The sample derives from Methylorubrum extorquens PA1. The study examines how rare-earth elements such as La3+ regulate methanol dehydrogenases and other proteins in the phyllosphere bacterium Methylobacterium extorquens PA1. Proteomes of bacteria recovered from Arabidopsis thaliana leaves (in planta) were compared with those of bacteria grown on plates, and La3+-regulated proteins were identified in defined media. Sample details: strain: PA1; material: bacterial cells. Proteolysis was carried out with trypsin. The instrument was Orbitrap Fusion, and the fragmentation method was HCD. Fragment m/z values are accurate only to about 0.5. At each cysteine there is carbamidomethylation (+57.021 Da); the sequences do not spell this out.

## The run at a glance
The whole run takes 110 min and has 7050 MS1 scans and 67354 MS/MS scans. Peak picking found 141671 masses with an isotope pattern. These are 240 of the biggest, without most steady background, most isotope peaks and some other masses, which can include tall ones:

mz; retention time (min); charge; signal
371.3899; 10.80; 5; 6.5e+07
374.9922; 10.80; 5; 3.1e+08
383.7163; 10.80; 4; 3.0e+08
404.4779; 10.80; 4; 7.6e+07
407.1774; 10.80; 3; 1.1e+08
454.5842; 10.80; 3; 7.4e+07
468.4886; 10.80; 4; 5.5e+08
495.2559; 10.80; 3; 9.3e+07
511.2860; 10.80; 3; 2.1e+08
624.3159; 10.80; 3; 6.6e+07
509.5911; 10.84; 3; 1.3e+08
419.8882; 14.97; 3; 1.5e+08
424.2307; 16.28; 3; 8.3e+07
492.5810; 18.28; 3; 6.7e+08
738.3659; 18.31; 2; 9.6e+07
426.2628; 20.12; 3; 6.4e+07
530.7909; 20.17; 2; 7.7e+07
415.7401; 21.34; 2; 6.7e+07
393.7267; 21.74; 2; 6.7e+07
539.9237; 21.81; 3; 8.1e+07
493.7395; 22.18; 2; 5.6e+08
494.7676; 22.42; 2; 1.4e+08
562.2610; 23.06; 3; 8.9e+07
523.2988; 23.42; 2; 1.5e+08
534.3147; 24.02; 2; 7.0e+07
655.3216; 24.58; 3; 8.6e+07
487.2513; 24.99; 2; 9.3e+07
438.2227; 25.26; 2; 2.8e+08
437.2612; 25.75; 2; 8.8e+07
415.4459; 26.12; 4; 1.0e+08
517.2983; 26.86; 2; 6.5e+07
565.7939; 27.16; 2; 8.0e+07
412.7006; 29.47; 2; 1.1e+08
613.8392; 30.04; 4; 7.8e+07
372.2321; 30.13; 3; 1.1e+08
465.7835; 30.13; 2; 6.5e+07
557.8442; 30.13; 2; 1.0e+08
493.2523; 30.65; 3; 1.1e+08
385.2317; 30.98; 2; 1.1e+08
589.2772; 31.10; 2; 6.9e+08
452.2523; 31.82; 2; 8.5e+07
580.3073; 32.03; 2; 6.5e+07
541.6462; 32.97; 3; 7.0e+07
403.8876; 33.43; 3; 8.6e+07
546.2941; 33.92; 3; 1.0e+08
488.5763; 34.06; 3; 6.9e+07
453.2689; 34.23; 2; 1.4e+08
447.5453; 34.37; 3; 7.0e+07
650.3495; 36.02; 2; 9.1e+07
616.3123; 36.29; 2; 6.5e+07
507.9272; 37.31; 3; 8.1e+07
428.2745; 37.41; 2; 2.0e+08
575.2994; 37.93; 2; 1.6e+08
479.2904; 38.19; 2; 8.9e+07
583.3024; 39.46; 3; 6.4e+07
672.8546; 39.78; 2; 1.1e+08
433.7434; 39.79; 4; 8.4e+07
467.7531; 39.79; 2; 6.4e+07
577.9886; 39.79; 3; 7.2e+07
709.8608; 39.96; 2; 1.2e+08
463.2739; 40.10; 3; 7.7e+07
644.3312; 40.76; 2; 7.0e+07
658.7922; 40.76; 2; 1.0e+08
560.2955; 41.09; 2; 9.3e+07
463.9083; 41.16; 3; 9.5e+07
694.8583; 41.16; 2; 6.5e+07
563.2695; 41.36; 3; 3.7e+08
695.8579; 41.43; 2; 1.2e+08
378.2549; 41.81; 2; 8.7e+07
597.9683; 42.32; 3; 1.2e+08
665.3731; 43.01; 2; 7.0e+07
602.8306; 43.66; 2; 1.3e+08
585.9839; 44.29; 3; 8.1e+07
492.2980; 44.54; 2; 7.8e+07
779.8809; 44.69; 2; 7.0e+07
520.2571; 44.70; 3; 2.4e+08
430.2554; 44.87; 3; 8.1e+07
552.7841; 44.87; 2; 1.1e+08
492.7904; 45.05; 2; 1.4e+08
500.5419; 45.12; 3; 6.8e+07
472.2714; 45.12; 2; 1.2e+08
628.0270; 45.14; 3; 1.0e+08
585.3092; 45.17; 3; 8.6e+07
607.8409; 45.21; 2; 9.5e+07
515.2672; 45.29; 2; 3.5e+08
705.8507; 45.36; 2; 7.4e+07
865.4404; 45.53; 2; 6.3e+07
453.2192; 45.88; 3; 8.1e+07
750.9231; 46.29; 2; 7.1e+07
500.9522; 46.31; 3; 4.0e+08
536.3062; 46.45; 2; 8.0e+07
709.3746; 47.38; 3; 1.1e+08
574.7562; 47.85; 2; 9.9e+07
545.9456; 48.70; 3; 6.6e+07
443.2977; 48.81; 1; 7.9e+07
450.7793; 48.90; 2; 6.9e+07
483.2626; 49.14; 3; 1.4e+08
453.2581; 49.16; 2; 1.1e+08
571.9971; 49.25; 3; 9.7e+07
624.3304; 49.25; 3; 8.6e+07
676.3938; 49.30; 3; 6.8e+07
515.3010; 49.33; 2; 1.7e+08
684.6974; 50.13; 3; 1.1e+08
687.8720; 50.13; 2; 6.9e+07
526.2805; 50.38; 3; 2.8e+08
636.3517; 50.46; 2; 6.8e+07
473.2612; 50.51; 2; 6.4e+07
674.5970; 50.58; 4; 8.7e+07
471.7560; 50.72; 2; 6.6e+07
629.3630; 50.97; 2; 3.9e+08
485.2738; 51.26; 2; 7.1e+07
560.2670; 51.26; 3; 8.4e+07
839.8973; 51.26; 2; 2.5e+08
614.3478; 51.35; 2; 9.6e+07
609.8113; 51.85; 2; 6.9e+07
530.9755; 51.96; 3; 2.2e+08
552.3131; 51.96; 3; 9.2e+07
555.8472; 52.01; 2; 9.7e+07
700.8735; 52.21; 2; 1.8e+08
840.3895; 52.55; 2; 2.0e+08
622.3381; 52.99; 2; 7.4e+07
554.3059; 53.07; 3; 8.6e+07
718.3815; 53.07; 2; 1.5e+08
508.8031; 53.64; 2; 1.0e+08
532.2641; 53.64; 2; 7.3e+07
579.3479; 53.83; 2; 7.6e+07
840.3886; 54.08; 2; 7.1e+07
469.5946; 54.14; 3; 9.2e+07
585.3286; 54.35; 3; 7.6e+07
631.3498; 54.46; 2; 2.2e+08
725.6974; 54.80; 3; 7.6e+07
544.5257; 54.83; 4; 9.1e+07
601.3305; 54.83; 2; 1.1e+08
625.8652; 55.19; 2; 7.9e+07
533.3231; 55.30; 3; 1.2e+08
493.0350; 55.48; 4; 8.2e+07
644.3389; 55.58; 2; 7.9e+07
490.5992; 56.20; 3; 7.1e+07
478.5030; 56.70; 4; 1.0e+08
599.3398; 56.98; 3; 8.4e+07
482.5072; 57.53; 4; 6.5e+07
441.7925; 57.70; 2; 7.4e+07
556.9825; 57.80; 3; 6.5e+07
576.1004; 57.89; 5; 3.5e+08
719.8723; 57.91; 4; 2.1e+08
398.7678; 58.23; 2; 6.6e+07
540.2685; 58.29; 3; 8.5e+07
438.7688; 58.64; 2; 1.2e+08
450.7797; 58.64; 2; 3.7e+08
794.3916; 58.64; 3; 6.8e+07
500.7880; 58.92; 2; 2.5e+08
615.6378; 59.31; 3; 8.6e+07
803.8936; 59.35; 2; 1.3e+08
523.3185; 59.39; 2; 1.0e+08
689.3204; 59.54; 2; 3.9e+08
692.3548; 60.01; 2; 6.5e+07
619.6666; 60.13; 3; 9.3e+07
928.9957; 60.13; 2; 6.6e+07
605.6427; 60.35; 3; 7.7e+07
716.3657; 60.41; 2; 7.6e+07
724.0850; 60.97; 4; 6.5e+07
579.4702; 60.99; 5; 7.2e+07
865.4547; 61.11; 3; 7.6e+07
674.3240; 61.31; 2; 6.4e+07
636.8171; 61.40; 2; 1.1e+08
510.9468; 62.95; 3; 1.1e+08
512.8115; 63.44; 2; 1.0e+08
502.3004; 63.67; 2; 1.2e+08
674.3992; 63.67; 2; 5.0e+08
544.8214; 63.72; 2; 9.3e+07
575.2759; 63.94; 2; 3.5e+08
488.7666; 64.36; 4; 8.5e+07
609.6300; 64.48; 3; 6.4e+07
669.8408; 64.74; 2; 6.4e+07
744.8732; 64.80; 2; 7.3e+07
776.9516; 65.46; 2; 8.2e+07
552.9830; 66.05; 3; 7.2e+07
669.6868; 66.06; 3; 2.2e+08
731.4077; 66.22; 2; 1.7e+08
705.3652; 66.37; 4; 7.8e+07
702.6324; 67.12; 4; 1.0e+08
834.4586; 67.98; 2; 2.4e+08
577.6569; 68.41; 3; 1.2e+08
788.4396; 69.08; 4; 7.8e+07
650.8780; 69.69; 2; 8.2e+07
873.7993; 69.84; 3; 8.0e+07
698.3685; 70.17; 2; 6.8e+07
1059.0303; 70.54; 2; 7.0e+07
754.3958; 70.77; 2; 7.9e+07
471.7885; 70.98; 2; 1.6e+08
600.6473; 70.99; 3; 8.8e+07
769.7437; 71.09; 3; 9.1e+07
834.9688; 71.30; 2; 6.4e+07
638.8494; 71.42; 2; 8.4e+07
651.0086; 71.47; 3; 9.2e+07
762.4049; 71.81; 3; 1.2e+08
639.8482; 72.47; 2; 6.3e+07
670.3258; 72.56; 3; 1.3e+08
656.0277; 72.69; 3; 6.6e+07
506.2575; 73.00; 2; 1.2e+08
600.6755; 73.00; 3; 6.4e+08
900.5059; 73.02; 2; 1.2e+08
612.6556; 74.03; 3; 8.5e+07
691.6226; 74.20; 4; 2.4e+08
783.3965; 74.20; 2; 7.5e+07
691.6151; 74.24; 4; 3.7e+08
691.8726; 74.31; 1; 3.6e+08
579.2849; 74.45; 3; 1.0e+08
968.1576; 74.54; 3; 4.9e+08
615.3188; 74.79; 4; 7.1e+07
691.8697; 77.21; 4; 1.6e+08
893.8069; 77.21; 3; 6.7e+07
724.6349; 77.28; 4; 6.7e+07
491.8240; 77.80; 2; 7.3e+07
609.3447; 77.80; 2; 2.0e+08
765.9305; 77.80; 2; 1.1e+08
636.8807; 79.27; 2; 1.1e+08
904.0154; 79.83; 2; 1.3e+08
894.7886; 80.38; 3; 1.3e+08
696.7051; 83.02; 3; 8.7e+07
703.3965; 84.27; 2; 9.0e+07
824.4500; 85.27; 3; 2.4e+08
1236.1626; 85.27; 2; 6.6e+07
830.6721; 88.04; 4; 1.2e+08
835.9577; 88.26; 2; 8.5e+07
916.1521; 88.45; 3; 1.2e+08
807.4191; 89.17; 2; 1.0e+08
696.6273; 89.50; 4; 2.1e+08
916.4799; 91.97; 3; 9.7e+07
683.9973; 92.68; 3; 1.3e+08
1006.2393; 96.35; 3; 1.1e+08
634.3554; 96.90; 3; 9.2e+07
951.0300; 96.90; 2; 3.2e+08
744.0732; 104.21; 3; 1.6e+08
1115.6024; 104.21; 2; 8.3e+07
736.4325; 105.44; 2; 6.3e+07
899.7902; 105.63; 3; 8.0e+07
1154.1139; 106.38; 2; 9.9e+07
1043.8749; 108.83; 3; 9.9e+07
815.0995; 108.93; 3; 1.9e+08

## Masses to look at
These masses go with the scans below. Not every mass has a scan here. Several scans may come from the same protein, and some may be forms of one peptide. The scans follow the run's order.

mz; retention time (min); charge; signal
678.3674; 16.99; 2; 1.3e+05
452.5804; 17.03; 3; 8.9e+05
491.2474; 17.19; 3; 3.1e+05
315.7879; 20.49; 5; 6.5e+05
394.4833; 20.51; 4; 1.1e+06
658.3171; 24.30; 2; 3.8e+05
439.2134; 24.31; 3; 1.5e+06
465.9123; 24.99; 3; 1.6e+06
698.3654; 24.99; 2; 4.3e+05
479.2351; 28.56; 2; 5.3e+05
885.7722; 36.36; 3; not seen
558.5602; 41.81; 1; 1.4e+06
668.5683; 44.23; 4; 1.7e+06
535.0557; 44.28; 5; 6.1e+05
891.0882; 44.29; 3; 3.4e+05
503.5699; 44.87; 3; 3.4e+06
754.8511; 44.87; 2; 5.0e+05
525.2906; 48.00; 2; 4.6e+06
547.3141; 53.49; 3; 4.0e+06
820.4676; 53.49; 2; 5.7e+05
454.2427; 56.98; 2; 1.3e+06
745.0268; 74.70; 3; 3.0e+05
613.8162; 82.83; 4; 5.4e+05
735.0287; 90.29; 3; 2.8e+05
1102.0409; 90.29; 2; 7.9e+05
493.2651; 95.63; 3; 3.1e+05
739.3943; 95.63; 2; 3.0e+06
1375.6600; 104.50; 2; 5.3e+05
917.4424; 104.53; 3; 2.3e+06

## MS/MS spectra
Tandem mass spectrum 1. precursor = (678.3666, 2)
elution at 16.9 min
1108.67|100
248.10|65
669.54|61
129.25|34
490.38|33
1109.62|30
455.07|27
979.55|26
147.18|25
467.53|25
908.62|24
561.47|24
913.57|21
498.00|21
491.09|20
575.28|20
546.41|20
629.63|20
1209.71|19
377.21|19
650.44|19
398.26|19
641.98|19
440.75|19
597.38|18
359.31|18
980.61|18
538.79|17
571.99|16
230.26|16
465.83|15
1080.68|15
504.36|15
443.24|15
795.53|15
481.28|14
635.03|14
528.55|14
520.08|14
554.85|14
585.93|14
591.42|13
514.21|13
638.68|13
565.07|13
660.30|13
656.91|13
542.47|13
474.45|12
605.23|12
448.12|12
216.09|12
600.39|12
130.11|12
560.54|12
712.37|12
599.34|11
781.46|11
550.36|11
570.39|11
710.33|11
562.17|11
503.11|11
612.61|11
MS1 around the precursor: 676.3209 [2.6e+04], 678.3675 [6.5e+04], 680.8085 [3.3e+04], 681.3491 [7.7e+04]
Ion assignments: 147.18: y1 +K, 248.10: y2 +T, 377.21: y3 +E, 561.47: y5 +LA, 913.57: y9, 216.09: b2 +TN, 443.24: b4 +AR, 795.53: b8, 908.62: b9 +L, 979.55: b10 +A, 490.38: b10++, 1108.67: b11 +E, 1209.71: b12 +T, 129.25: y1-H2O, 230.26: y2-H2O, 359.31: y3-H2O, 599.34: a6, 1080.68: a11, 669.54: precursor-H2O++, 980.61: b10 M+1, 1109.62: b11 M+1
Leading candidate: TNARPSPALAETK
Confidence: 99%

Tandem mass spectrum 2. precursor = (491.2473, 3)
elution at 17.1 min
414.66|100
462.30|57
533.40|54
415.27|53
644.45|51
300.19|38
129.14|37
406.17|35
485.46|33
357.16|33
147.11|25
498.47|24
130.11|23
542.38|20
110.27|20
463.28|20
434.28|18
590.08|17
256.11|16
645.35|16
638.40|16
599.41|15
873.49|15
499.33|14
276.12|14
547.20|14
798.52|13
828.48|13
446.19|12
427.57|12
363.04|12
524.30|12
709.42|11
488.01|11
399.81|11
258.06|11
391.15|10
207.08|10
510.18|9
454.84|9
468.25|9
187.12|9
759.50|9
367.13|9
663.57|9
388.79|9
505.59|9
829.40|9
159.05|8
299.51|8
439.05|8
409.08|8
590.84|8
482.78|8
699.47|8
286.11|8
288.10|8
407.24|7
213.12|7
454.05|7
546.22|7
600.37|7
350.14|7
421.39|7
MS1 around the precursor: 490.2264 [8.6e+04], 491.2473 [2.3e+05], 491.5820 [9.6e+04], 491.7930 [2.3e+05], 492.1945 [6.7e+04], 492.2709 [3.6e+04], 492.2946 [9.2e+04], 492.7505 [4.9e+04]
Ion assignments: 147.11: y1 +K, 276.12: y2 +E, 644.45: y6, 759.50: y7 +D, 873.49: y8 +N, 462.30: b4, 300.19: b5++ +H, 357.16: b6++ +N, 828.48: b7 +D, 414.66: b7++, 542.38: b10++ +PAS, 663.57: b12++ +LE, 533.40: b10-H2O++, 434.28: a4, 129.14: a1 or y1-H2O, 485.46: precursor-H2O+++, 645.35: y6 M+1, 829.40: b7 M+1
Leading candidate: RSFAHNDPASLEK
Confidence: 99%

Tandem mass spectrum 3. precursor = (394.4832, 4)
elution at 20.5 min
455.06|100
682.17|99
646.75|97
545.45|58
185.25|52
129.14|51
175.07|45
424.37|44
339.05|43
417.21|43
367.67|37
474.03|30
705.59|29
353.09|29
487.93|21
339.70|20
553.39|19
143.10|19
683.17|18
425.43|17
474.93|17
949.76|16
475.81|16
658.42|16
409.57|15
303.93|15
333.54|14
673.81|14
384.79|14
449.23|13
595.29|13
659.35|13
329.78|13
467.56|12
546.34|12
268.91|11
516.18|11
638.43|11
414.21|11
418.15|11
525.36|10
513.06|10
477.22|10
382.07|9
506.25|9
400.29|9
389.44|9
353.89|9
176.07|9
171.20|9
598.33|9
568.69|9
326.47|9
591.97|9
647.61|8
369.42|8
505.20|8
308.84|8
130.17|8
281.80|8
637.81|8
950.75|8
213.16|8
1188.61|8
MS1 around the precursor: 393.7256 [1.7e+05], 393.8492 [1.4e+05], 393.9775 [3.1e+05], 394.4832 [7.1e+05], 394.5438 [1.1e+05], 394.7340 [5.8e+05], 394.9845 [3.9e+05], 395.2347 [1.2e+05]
Ion assignments: 175.07: y1 +R, 417.21: y3 +LE, 545.45: y4 +K, 658.42: y5 +L, 329.78: y5++, 553.39: y9++, 369.42: y9+++, 646.75: y11++ +GE, 682.17: y12++ +A, 455.06: y12+++, 213.16: b2 +IV, 185.25: a2, 598.33: a6, 418.15: y3 M+1, 546.34: y4 M+1
Leading candidate: IVAGERPGHLKLER
Confidence: 99%

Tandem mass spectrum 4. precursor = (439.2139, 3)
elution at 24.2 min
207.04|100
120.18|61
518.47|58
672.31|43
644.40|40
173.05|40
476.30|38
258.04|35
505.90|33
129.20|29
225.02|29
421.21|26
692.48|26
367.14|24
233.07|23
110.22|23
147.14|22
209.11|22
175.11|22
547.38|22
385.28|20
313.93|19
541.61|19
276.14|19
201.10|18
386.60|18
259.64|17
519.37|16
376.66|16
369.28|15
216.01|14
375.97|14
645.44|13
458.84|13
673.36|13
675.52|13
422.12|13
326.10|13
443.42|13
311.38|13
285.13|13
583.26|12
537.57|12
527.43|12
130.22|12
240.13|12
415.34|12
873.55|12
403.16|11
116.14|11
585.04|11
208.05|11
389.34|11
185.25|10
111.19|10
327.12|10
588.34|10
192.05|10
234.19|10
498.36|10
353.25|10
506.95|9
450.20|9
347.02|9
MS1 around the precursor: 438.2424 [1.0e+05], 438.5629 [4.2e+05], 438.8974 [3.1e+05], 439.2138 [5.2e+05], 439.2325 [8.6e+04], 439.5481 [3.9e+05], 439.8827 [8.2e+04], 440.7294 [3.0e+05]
Compared with scan 2, this peptide measures about 156.10 Da lighter. Recurring here: that scan's y1, y2, y6 and y8. Moved by the same mass: that scan's b7 to 672.31 (b6 here).
Ion assignments: 147.14: y1 +K, 276.14: y2 +E, 389.34: y3 +L, 476.30: y4 +S, 547.38: y5 +A, 644.40: y6 +P, 873.55: y8 +ND, 505.90: y9++ +H, 672.31: b6, 385.28: b7++ +P, 207.04: a2, 110.22: H immonium, 120.18: F immonium, 645.44: y6 M+1, 673.36: b6 M+1
Leading candidate: SFAHNDPASLEK
Confidence: 99%

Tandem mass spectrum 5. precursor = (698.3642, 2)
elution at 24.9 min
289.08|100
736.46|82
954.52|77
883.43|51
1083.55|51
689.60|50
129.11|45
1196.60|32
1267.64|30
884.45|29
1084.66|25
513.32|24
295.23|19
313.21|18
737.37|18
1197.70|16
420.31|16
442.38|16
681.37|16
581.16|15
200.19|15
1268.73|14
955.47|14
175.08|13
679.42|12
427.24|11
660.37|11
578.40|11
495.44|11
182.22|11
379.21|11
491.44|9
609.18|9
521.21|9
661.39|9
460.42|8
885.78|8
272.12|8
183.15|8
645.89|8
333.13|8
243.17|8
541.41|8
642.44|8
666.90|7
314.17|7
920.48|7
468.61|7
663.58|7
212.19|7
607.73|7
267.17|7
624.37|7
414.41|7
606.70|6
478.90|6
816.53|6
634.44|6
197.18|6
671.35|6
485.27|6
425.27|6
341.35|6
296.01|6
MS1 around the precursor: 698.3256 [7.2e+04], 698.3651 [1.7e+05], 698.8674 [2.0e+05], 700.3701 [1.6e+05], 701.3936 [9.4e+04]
Ion assignments: 175.08: y1 +R, 333.13: y3 +AS, 420.31: y4 +S, 491.44: y5 +A, 578.40: y6 +S, 679.42: y7 +T, 736.46: y8 +G, 883.43: y9 +F, 954.52: y10 +A, 1083.55: y11 +E, 1196.60: y12 +I, 1267.64: y13 +A, 634.44: y13++, 200.19: b2 +KA, 313.21: b3 +I, 513.32: b5 +EA, 660.37: b6 +F, 182.22: b2-H2O, 295.23: b3-H2O, 425.27: b4-NH3, 495.44: b5-H2O, 642.44: b6-H2O, 414.41: a4, 485.27: a5, 442.38: b4 or y9++, 689.60: precursor-H2O++, 737.37: y8 M+1, 884.45: y9 M+1, 955.47: y10 M+1, 1084.66: y11 M+1, 1197.70: y12 M+1, 1268.73: y13 M+1
Leading candidate: KAIEAFGTSASASR
Confidence: 99%

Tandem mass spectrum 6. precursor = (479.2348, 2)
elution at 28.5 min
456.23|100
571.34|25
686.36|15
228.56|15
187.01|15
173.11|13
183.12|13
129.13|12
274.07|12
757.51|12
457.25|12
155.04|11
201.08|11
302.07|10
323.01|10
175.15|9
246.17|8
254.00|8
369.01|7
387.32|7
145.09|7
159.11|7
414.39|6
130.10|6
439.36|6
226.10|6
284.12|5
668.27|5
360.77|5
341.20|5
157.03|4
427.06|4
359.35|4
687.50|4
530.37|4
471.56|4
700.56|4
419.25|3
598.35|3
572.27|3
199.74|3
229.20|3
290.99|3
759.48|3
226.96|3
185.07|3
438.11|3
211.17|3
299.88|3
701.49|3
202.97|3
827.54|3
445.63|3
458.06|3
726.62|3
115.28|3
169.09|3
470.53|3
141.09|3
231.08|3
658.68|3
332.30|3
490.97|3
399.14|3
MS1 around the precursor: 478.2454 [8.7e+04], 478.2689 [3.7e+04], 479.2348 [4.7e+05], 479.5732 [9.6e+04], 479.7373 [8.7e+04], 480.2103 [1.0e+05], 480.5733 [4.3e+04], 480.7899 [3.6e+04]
Ion assignments: 175.15: y1 +R, 246.17: y2 +A, 359.35: y3 +L, 456.23: y4 +P, 228.56: y4++, 571.34: y5 +D, 686.36: y6 +D, 757.51: y7 +A, 201.08: b2 +EA, 387.32: b4 +AD, 341.20: y3-H2O, 439.36: y4-NH3, 668.27: y6-H2O, 183.12: b2-H2O, 254.00: b3-H2O, 173.11: a2, 457.25: y4 M+1, 572.27: y5 M+1, 687.50: y6 M+1
Leading candidate: EAADDPLAR
Confidence: 99%

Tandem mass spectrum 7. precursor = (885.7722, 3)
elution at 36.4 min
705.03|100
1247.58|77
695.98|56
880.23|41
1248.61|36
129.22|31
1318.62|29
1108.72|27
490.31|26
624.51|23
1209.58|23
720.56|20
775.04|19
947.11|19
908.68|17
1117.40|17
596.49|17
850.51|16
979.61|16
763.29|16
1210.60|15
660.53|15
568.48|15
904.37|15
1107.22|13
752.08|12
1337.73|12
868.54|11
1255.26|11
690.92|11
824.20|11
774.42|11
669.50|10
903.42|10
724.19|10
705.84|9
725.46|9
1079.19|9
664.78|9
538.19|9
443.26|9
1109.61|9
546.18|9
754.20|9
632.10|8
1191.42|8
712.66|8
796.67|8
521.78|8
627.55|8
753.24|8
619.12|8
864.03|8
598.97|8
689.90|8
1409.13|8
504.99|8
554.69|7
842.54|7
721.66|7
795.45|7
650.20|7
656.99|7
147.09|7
Against scan 1, the neutral mass is about 1299.58 Da heavier. Shared peaks include scan 1's b4, b8, b9, b10, b10++, b11, b12 and y1.
Ion assignments: 147.09: y1 +K, 538.19: y4 +DFE, 763.29: y6 +PQ, 850.51: y7 +S, 1247.58: y11, 624.51: y11++, 1318.62: y12 +A, 774.42: y14++ +TK, 1107.22: y21++, 443.26: b4, 627.55: b6 +PS, 795.45: b8 +PA, 908.68: b9 +L, 979.61: b10 +A, 490.31: b10++, 1108.72: b11 +E, 554.69: b11++, 1209.58: b12 +T, 1337.73: b13 +K, 669.50: b13++, 705.03: b14++ +A, 903.42: b18++, 947.11: b19++ +S, 632.10: b19+++, 1117.40: b22++ +PQD, 1255.26: b24++ +FE, 129.22: y1-H2O, 596.49: b12-H2O++, 695.98: b14-H2O++, 724.19: y13++ or b7, 880.23: precursor-H2O+++, 1109.61: b11 M+1, 1210.60: b12 M+1, 1248.61: y11 M+1
Leading candidate: TNARPSPALAETKAPANDSPQDFEK
Confidence: 99%

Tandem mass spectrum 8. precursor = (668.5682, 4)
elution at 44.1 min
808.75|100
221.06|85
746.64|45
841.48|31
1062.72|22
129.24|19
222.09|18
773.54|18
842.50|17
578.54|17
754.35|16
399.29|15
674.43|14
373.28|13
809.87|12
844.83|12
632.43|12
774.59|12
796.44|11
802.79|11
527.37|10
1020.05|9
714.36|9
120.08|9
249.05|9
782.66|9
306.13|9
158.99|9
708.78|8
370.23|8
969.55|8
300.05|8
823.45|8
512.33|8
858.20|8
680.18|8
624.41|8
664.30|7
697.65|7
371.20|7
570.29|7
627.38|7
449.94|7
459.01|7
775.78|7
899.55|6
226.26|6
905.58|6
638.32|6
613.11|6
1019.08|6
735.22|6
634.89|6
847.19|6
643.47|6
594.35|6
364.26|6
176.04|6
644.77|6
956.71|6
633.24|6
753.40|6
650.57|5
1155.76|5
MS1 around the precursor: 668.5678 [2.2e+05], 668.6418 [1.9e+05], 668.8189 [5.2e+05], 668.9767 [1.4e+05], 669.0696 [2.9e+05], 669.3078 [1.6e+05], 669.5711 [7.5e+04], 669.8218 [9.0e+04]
Ion assignments: 399.29: y3 +SHR, 512.33: y4 +L, 754.35: y7 +GNA, 841.48: y8 +S, 969.55: y9 +Q, 1155.76: y10 +W, 578.54: y10++, 782.66: y14++, 1019.08: y18++, 1062.72: y19++ +S, 708.78: y19+++, 746.64: y20+++ +I, 808.75: y22+++ +GE, 249.05: b2 +TF, 306.13: b3 +G, 773.54: y14-H2O++, 221.06: a2, 823.45: y8-H2O or a8, 664.30: precursor-H2O++++, 120.08: F immonium, 158.99: W immonium, 842.50: y8 M+1
Leading candidate: TFGEISSEEKHGVDWQSGNALSHR
Confidence: 99%

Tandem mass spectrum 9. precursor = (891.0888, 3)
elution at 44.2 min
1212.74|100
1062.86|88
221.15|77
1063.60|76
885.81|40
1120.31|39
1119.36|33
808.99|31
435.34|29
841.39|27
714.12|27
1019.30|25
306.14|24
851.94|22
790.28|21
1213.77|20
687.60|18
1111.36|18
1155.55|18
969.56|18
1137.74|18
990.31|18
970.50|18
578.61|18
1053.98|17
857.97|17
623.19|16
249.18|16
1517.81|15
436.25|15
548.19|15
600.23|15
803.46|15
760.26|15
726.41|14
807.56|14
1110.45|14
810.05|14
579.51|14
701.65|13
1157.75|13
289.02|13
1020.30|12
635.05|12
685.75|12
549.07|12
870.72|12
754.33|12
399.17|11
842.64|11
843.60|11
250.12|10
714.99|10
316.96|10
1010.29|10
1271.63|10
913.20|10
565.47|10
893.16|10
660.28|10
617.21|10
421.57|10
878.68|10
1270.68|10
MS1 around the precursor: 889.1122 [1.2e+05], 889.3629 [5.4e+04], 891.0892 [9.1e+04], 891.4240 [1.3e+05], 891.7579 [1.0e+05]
The same neutral mass as scan 8, at another charge and at about the same time. The peaks in common include that scan's b3, y3, y7, y8, y9, y10, y18++ and y19++.
Ion assignments: 399.17: y3 +SHR, 754.33: y7, 841.39: y8 +S, 969.56: y9 +Q, 1155.55: y10 +W, 1270.68: y11 +D, 685.75: y12++ +V, 714.12: y13++ +G, 1019.30: y18++, 1062.86: y19++ +S, 1119.36: y20++ +I, 249.18: b2 +TF, 306.14: b3 +G, 548.19: b5 +EI, 623.19: b11++, 701.65: b13++ +GV, 851.94: b15++ +DW, 617.21: b6-H2O, 221.15: a2
Leading candidate: TFGEISSEEKHGVDWQSGNALSHR
Confidence: 99%

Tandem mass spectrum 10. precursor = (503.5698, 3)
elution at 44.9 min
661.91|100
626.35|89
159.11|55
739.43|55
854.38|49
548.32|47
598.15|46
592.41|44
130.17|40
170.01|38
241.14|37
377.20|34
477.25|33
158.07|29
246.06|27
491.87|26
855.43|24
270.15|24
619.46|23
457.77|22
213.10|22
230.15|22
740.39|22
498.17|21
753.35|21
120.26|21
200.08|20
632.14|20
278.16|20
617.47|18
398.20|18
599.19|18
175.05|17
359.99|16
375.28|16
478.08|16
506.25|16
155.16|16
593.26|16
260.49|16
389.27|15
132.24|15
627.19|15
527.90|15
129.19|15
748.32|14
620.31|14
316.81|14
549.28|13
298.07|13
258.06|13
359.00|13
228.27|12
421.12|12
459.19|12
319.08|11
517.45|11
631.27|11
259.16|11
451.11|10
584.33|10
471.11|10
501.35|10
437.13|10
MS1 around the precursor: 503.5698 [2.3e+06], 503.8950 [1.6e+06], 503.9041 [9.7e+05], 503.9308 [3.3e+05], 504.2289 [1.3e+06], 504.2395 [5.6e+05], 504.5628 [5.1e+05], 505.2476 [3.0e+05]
Ion assignments: 175.05: y1 +R, 246.06: y2 +A, 377.20: y3 +M, 592.41: y6 +SGA, 739.43: y7 +F, 854.38: y8 +D, 491.87: y9++ +K, 598.15: y11++ +PD, 626.35: y12++ +G, 661.91: y13++ +A, 258.06: b2 +WA, 459.19: b8++, 230.15: a2, 158.07: y1-NH3 or b3++, 120.26: F immonium, 159.11: W immonium, 593.26: y6 M+1, 740.39: y7 M+1, 855.43: y8 M+1
Leading candidate: WAGPDKDFSGAMAR
Confidence: 99%

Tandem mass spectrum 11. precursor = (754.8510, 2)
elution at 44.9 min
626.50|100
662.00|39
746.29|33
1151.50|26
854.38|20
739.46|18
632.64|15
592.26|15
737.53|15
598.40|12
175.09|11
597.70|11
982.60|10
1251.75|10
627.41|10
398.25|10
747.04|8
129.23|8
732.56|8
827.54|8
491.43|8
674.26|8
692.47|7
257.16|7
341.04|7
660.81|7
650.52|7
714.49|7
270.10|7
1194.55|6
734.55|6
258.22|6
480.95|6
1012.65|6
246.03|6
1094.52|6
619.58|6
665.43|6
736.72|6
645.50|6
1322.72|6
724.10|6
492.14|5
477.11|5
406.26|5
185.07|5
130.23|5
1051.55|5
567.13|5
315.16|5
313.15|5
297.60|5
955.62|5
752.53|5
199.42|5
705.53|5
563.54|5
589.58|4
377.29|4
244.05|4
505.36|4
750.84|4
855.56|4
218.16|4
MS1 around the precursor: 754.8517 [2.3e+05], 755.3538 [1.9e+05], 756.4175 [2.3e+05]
The same neutral mass as scan 10, in a different charge state and at about the same time. Shared peaks include scan 10's y2, y3, y6, y7, y8, y11++, y12++ and y13++.
Ion assignments: 175.09: y1 +R, 246.03: y2 +A, 377.29: y3 +M, 505.36: y5 +GA, 592.26: y6 +S, 739.46: y7 +F, 854.38: y8 +D, 982.60: y9 +K, 1194.55: y11 +PD, 597.70: y11++, 1251.75: y12 +G, 626.50: y12++, 1322.72: y13 +A, 662.00: y13++, 315.16: b3 +WAG, 632.64: b12++, 752.53: b7-H2O, 746.29: precursor-H2O++, 855.56: y8 M+1
Leading candidate: WAGPDKDFSGAMAR
Confidence: 99%

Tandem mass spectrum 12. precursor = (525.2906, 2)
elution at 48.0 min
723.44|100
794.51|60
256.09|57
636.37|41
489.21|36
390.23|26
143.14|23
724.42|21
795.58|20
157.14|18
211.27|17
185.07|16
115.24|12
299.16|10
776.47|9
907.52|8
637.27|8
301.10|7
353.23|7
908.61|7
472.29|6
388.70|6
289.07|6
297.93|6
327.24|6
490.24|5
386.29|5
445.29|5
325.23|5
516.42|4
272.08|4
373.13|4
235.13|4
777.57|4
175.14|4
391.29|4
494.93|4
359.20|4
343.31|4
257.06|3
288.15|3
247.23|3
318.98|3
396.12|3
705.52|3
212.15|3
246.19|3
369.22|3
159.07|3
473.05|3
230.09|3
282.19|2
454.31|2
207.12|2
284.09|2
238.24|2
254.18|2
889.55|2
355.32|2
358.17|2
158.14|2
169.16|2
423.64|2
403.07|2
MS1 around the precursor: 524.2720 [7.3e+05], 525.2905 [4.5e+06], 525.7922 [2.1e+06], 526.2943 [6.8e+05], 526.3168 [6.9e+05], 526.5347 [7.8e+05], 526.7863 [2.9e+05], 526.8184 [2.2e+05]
Ion assignments: 175.14: y1 +R, 390.23: y3 +TN, 489.21: y4 +V, 636.37: y5 +F, 723.44: y6 +S, 794.51: y7 +A, 907.52: y8 +L, 454.31: y8++, 143.14: b2 +AA, 256.09: b3 +L, 327.24: b4 +A, 157.14: y1-H2O, 472.29: y4-NH3, 776.47: y7-H2O, 889.55: y8-H2O, 238.24: b3-H2O, 115.24: a2, 299.16: a4, 386.29: a5, 391.29: y3 M+1, 490.24: y4 M+1, 637.27: y5 M+1, 724.42: y6 M+1, 777.57: y7-H2O M+1, 795.58: y7 M+1
Leading candidate: AALASFVTNR
Confidence: 99%

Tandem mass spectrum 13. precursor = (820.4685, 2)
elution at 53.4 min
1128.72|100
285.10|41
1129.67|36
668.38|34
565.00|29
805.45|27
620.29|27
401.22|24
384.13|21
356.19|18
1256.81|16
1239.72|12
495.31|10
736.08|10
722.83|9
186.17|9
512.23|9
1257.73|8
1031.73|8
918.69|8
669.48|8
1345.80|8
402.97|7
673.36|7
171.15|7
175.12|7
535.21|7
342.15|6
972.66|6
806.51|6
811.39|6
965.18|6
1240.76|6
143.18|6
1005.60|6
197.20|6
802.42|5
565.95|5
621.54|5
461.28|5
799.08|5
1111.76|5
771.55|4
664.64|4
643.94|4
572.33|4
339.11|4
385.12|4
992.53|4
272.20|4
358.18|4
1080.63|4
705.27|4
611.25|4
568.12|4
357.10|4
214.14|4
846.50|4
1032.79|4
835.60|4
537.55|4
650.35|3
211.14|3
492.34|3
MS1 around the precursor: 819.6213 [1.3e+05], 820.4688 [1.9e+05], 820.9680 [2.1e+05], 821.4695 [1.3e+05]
Ion assignments: 175.12: y1 +R, 401.22: y3 +PE, 668.38: y6 +PAV, 805.45: y7 +H, 918.69: y8 +I, 1031.73: y9 +I, 1128.72: y10 +P, 565.00: y10++, 1256.81: y11 +Q, 171.15: b2 +GI, 285.10: b3 +N, 512.23: b5 +VQ, 835.60: b8 +PII, 972.66: b9 +H, 1239.72: b12 +PAV, 650.35: y6-H2O, 1111.76: y10-NH3, 495.31: b5-NH3, 705.27: b7-NH3, 143.18: a2, 356.19: a4, 384.13: b4 or y3-NH3, 669.48: y6 M+1, 806.51: y7 M+1, 1032.79: y9 M+1, 1129.67: y10 M+1, 1240.76: b12 M+1, 1257.73: y11 M+1
Leading candidate: GINVQPIIHPAVPER
Confidence: 99%

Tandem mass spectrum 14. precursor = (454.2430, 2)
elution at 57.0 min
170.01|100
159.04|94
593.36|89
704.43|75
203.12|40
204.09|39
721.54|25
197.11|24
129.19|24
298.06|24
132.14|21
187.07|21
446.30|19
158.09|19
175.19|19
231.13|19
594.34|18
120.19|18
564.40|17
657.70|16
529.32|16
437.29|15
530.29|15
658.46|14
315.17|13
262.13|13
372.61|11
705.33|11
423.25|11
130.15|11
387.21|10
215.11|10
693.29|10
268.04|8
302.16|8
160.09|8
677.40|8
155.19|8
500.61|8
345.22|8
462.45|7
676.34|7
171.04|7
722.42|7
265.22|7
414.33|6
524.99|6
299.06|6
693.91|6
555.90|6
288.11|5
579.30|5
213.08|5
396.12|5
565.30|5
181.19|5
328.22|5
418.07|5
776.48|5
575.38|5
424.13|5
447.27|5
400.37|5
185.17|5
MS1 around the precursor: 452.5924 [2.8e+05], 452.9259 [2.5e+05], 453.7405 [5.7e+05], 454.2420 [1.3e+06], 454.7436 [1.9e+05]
Ion assignments: 175.19: y1 +R, 345.22: y3 +GL, 446.30: y4 +T, 593.36: y5 +F, 721.54: y6 +Q, 315.17: b2 +WQ, 158.09: y1-NH3, 328.22: y3-NH3, 575.38: y5-H2O, 704.43: y6-NH3, 298.06: b2-NH3, 120.19: F immonium, 447.27: y4 M+1, 594.34: y5 M+1, 705.33: y6-NH3 M+1, 722.42: y6 M+1
Leading candidate: WQFTGLR
Confidence: 99%

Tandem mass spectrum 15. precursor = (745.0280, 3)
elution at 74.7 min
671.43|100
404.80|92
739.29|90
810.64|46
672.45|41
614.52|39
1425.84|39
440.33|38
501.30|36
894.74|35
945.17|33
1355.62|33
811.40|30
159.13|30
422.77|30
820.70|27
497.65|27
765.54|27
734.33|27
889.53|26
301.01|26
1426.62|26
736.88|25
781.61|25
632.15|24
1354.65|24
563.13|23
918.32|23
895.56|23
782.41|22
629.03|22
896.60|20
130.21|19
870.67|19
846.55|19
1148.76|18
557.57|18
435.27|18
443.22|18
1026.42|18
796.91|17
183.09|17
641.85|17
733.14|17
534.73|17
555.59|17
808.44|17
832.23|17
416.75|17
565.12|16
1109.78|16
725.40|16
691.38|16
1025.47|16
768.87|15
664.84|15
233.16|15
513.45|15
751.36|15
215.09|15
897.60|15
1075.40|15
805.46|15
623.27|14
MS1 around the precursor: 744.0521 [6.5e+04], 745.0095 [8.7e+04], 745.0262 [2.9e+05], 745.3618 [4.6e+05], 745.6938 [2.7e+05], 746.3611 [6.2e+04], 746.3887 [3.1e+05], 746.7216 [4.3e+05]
Ion assignments: 501.30: y5, 614.52: y6 +L, 671.43: y7 +G, 808.44: y8 +H, 404.80: y8++, 440.33: y9++ +A, 1109.78: y11 +DD, 555.59: y11++, 435.27: b3 +RYD, 781.61: b5 +CW, 894.74: b6 +L, 1025.47: b7 +M, 513.45: b7++, 563.13: b8++ +V, 1354.65: b10 +DD, 1425.84: b11 +A, 810.64: b13++ +HG, 945.17: b16++ +LGV, 739.29: precursor-H2O+++, 159.13: W immonium, 672.45: y7 M+1
Leading candidate: RYDCWLMVDDAHGLGVLGR
Confidence: 99%

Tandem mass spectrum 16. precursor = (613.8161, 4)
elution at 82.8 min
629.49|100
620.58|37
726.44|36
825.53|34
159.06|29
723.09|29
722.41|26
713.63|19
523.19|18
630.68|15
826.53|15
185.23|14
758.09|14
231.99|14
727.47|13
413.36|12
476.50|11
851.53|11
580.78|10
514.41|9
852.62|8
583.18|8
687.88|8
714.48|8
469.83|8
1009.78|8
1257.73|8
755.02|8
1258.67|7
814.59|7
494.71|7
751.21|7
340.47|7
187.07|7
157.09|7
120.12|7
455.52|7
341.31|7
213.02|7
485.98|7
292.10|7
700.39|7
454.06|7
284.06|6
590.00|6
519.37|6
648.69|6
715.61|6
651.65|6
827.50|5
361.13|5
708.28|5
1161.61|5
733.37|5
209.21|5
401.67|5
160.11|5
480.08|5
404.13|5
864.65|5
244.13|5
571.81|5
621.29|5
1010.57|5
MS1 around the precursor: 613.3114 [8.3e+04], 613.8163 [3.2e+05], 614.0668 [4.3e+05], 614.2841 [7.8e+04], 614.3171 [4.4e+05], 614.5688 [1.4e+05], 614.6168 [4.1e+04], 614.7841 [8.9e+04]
Ion assignments: 231.99: y2 +GR, 361.13: y3 +E, 621.29: y5 +LF, 851.53: y7 +TE, 523.19: y9++ +GH, 580.78: y10++ +D, 1257.73: y11 +P, 629.49: y11++, 722.41: y12++ +W, 758.09: y13++ +A, 814.59: y14++ +L, 209.21: b2 +AH, 726.44: b7, 825.53: b8 +V, 413.36: b8++, 469.83: b9++ +L, 1009.78: b10 +A, 157.09: y1-H2O, 620.58: y11-H2O++, 713.63: y12-H2O++, 514.41: a5 or y9-H2O++, 120.12: F immonium, 159.06: W immonium, 727.47: b7 M+1, 826.53: b8 M+1, 1258.67: y11 M+1
Leading candidate: AHFVSALVLAWPDGHTELFEGR
Confidence: 99%

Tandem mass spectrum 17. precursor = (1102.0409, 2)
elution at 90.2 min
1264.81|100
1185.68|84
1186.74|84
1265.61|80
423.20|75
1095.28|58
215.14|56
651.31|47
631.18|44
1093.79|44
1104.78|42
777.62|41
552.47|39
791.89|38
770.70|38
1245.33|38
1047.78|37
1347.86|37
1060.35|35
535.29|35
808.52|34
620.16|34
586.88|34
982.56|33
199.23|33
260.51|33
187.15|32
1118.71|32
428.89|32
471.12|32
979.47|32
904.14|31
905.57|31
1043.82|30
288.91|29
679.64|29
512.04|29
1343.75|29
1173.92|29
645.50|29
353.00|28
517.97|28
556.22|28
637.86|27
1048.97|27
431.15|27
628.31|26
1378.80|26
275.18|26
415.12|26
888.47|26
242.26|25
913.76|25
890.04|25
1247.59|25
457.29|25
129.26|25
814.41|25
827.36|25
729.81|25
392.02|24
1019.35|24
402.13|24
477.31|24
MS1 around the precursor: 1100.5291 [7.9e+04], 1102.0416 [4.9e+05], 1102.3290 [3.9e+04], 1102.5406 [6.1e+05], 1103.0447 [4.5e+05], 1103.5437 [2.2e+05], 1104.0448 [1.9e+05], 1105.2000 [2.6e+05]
Ion assignments: 260.51: y2 +LK, 552.47: y4 +EY, 1047.78: y9, 1104.78: y10 +G, 1264.81: y11 +C, 215.14: b2 +TL, 129.26: y1-H2O, 242.26: y2-H2O, 645.50: b7-H2O, 808.52: b8-H2O, 187.15: a2, 1048.97: y9 M+1
Leading candidate: TLSSCGGYICGPSVLVEYLK
Confidence: 90%

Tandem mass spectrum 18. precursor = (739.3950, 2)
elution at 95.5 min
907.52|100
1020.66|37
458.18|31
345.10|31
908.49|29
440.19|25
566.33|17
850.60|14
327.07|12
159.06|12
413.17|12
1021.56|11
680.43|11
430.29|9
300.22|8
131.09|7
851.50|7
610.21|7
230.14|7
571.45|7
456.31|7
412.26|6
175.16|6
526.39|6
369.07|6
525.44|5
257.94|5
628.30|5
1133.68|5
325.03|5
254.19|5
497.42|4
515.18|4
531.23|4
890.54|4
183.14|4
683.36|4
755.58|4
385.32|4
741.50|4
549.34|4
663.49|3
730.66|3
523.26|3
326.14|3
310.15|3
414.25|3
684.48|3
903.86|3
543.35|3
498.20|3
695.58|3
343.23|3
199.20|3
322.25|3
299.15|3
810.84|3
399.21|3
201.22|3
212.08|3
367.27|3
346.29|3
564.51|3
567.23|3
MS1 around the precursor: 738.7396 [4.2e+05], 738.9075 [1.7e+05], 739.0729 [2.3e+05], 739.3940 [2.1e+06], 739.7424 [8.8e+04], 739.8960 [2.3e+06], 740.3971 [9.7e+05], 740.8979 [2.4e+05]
Ion assignments: 175.16: y1 +R, 322.25: y2 +F, 566.33: y4 +PF, 680.43: y5 +N, 850.60: y7 +LG, 907.52: y8 +G, 1020.66: y9 +I, 1133.68: y10 +L, 159.06: b2 +SA, 230.14: b3 +A, 345.10: b4 +D, 458.18: b5 +L, 571.45: b6 +I, 628.30: b7 +G, 741.50: b8 +L, 549.34: y4-NH3, 890.54: y8-NH3, 212.08: b3-H2O, 327.07: b4-H2O, 440.19: b5-H2O, 131.09: a2, 430.29: a5, 543.35: a6, 567.23: y4 M+1, 851.50: y7 M+1, 908.49: y8 M+1, 1021.56: y9 M+1
Leading candidate: SAADLIGLGNPFFR
Confidence: 99%

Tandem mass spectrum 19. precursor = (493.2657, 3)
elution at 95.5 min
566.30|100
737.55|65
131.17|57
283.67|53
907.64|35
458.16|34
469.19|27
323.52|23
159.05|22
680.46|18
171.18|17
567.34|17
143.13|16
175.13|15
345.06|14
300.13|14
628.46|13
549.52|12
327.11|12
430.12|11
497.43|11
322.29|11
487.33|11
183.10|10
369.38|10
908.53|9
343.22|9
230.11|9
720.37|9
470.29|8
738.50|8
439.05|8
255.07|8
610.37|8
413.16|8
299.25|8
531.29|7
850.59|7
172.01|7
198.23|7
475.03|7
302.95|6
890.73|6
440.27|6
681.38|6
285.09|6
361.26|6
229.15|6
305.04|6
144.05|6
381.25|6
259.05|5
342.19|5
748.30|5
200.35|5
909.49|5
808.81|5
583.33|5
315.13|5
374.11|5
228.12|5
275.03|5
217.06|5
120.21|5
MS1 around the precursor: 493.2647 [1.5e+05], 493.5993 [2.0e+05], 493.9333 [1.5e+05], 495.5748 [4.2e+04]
The same neutral mass as scan 18, in a different charge state and at about the same time. Shared peaks include that scan's b5, b7, y1, y2, y4, y5, y7 and y8.
Ion assignments: 175.13: y1 +R, 322.29: y2 +F, 469.19: y3 +F, 566.30: y4 +P, 283.67: y4++, 680.46: y5 +N, 737.55: y6 +G, 369.38: y6++, 850.59: y7 +L, 907.64: y8 +G, 159.05: b2 +SA, 230.11: b3 +A, 345.06: b4 +D, 458.16: b5 +L, 628.46: b7 +IG, 720.37: y6-NH3, 327.11: b4-H2O, 610.37: b7-H2O, 131.17: a2, 487.33: precursor-H2O+++, 120.21: F immonium, 470.29: y3 M+1, 681.38: y5 M+1, 738.50: y6 M+1, 908.53: y8 M+1
Leading candidate: SAADLIGLGNPFFR
Confidence: 99%

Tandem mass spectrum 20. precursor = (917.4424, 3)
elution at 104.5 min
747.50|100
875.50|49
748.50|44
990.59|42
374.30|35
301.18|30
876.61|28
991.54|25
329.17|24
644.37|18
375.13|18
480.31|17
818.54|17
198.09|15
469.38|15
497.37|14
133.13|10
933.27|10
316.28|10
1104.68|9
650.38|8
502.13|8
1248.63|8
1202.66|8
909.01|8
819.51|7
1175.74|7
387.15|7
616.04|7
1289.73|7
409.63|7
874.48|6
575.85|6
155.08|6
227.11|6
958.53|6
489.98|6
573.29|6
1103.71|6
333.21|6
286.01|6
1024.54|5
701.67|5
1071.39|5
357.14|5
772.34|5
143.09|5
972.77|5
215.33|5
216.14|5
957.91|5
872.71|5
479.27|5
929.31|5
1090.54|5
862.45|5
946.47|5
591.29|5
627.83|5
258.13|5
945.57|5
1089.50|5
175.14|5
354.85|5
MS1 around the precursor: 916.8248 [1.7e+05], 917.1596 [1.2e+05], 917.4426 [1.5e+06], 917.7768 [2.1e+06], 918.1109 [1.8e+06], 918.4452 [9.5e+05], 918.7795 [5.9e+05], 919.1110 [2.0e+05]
Ion assignments: 175.14: y1 +R, 333.21: y3 +SA, 480.31: y4 +F, 650.38: y6 +GL, 747.50: y7 +P, 374.30: y7++, 818.54: y8 +A, 875.50: y9 +G, 990.59: y10 +D, 1103.71: y11 +L, 1289.73: y13 +DA, 329.17: b4, 497.37: b6 +PA, 644.37: b7 +F, 945.57: b10 +ADD, 1089.50: b12 +SG, 1202.66: b13 +L, 316.28: y3-NH3, 198.09: b3-H2O, 479.27: b6-H2O, 301.18: a4, 469.38: a6, 748.50: y7 M+1, 819.51: y8 M+1, 876.61: y9 M+1, 991.54: y10 M+1
Leading candidate: ASGLPAFADDSGLCVDALDGAPGLFSAR
Confidence: 99%

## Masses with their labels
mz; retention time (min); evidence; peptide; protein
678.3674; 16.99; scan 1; TNARPSPALAETK; rkpG
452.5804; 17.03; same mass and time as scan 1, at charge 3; TNARPSPALAETK; rkpG
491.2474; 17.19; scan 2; RSFAHNDPASLEK; rkpG
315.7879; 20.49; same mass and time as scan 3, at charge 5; IVAGERPGHLKLER; rkpG
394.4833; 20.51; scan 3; IVAGERPGHLKLER; rkpG
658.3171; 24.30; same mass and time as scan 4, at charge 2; SFAHNDPASLEK; rkpG
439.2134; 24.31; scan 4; SFAHNDPASLEK; rkpG
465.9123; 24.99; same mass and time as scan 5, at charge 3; KAIEAFGTSASASR; rkpG
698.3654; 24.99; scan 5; KAIEAFGTSASASR; rkpG
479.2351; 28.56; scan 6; EAADDPLAR; egtB
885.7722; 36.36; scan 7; TNARPSPALAETKAPANDSPQDFEK; rkpG
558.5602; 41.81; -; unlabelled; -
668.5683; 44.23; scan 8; TFGEISSEEKHGVDWQSGNALSHR; dITP/XTP pyrophosphatase (A0A2N9AZ69)
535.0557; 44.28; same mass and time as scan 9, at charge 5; TFGEISSEEKHGVDWQSGNALSHR; dITP/XTP pyrophosphatase (A0A2N9AZ69)
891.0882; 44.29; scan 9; TFGEISSEEKHGVDWQSGNALSHR; dITP/XTP pyrophosphatase (A0A2N9AZ69)
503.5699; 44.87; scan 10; WAGPDKDFSGAMAR; dITP/XTP pyrophosphatase (A0A2N9AZ69)
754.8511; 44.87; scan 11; WAGPDKDFSGAMAR; dITP/XTP pyrophosphatase (A0A2N9AZ69)
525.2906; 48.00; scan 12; AALASFVTNR; rkpG
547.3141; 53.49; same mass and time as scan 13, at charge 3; GINVQPIIHPAVPER; rkpG
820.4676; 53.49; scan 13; GINVQPIIHPAVPER; rkpG
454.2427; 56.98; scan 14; WQFTGLR; egtB
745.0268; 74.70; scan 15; RYDCWLMVDDAHGLGVLGR; rkpG
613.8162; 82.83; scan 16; AHFVSALVLAWPDGHTELFEGR; dITP/XTP pyrophosphatase (A0A2N9AZ69)
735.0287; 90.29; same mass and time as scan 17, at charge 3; TLSSCGGYICGPSVLVEYLK; rkpG
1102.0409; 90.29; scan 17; TLSSCGGYICGPSVLVEYLK; rkpG
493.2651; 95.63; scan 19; SAADLIGLGNPFFR; rkpG
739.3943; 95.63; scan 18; SAADLIGLGNPFFR; rkpG
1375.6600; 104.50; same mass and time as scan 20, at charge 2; ASGLPAFADDSGLCVDALDGAPGLFSAR; dITP/XTP pyrophosphatase (A0A2N9AZ69)
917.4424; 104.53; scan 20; ASGLPAFADDSGLCVDALDGAPGLFSAR; dITP/XTP pyrophosphatase (A0A2N9AZ69)

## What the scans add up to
- Scans 1, 2, 3, 4, 5, 7, 12, 13, 15, 17, 18 and 19: 11 peptides of 8-amino-7-oxononanoate synthase (rkpG, A0A1S1P5A9, Methylorubrum extorquens). These scans cover residues 12-21, 25-49, 61-74, 114-141, 198-210, 248-266, 292-311 and 396-410 of its 457 residues.
- Scans 6 and 14: 2 peptides of Ergothioneine biosynthesis protein EgtB (egtB, A0AAX3WA06, Methylorubrum extorquens). These scans cover residues 144-152 and 408-414 of its 420 residues.
- Scans 8, 9, 10, 11, 16 and 20: 4 peptides of dITP/XTP pyrophosphatase (TK0001_6056, A0A2N9AZ69, Methylorubrum extorquens). These scans cover residues 67-108, 123-144 and 172-195 of its 211 residues.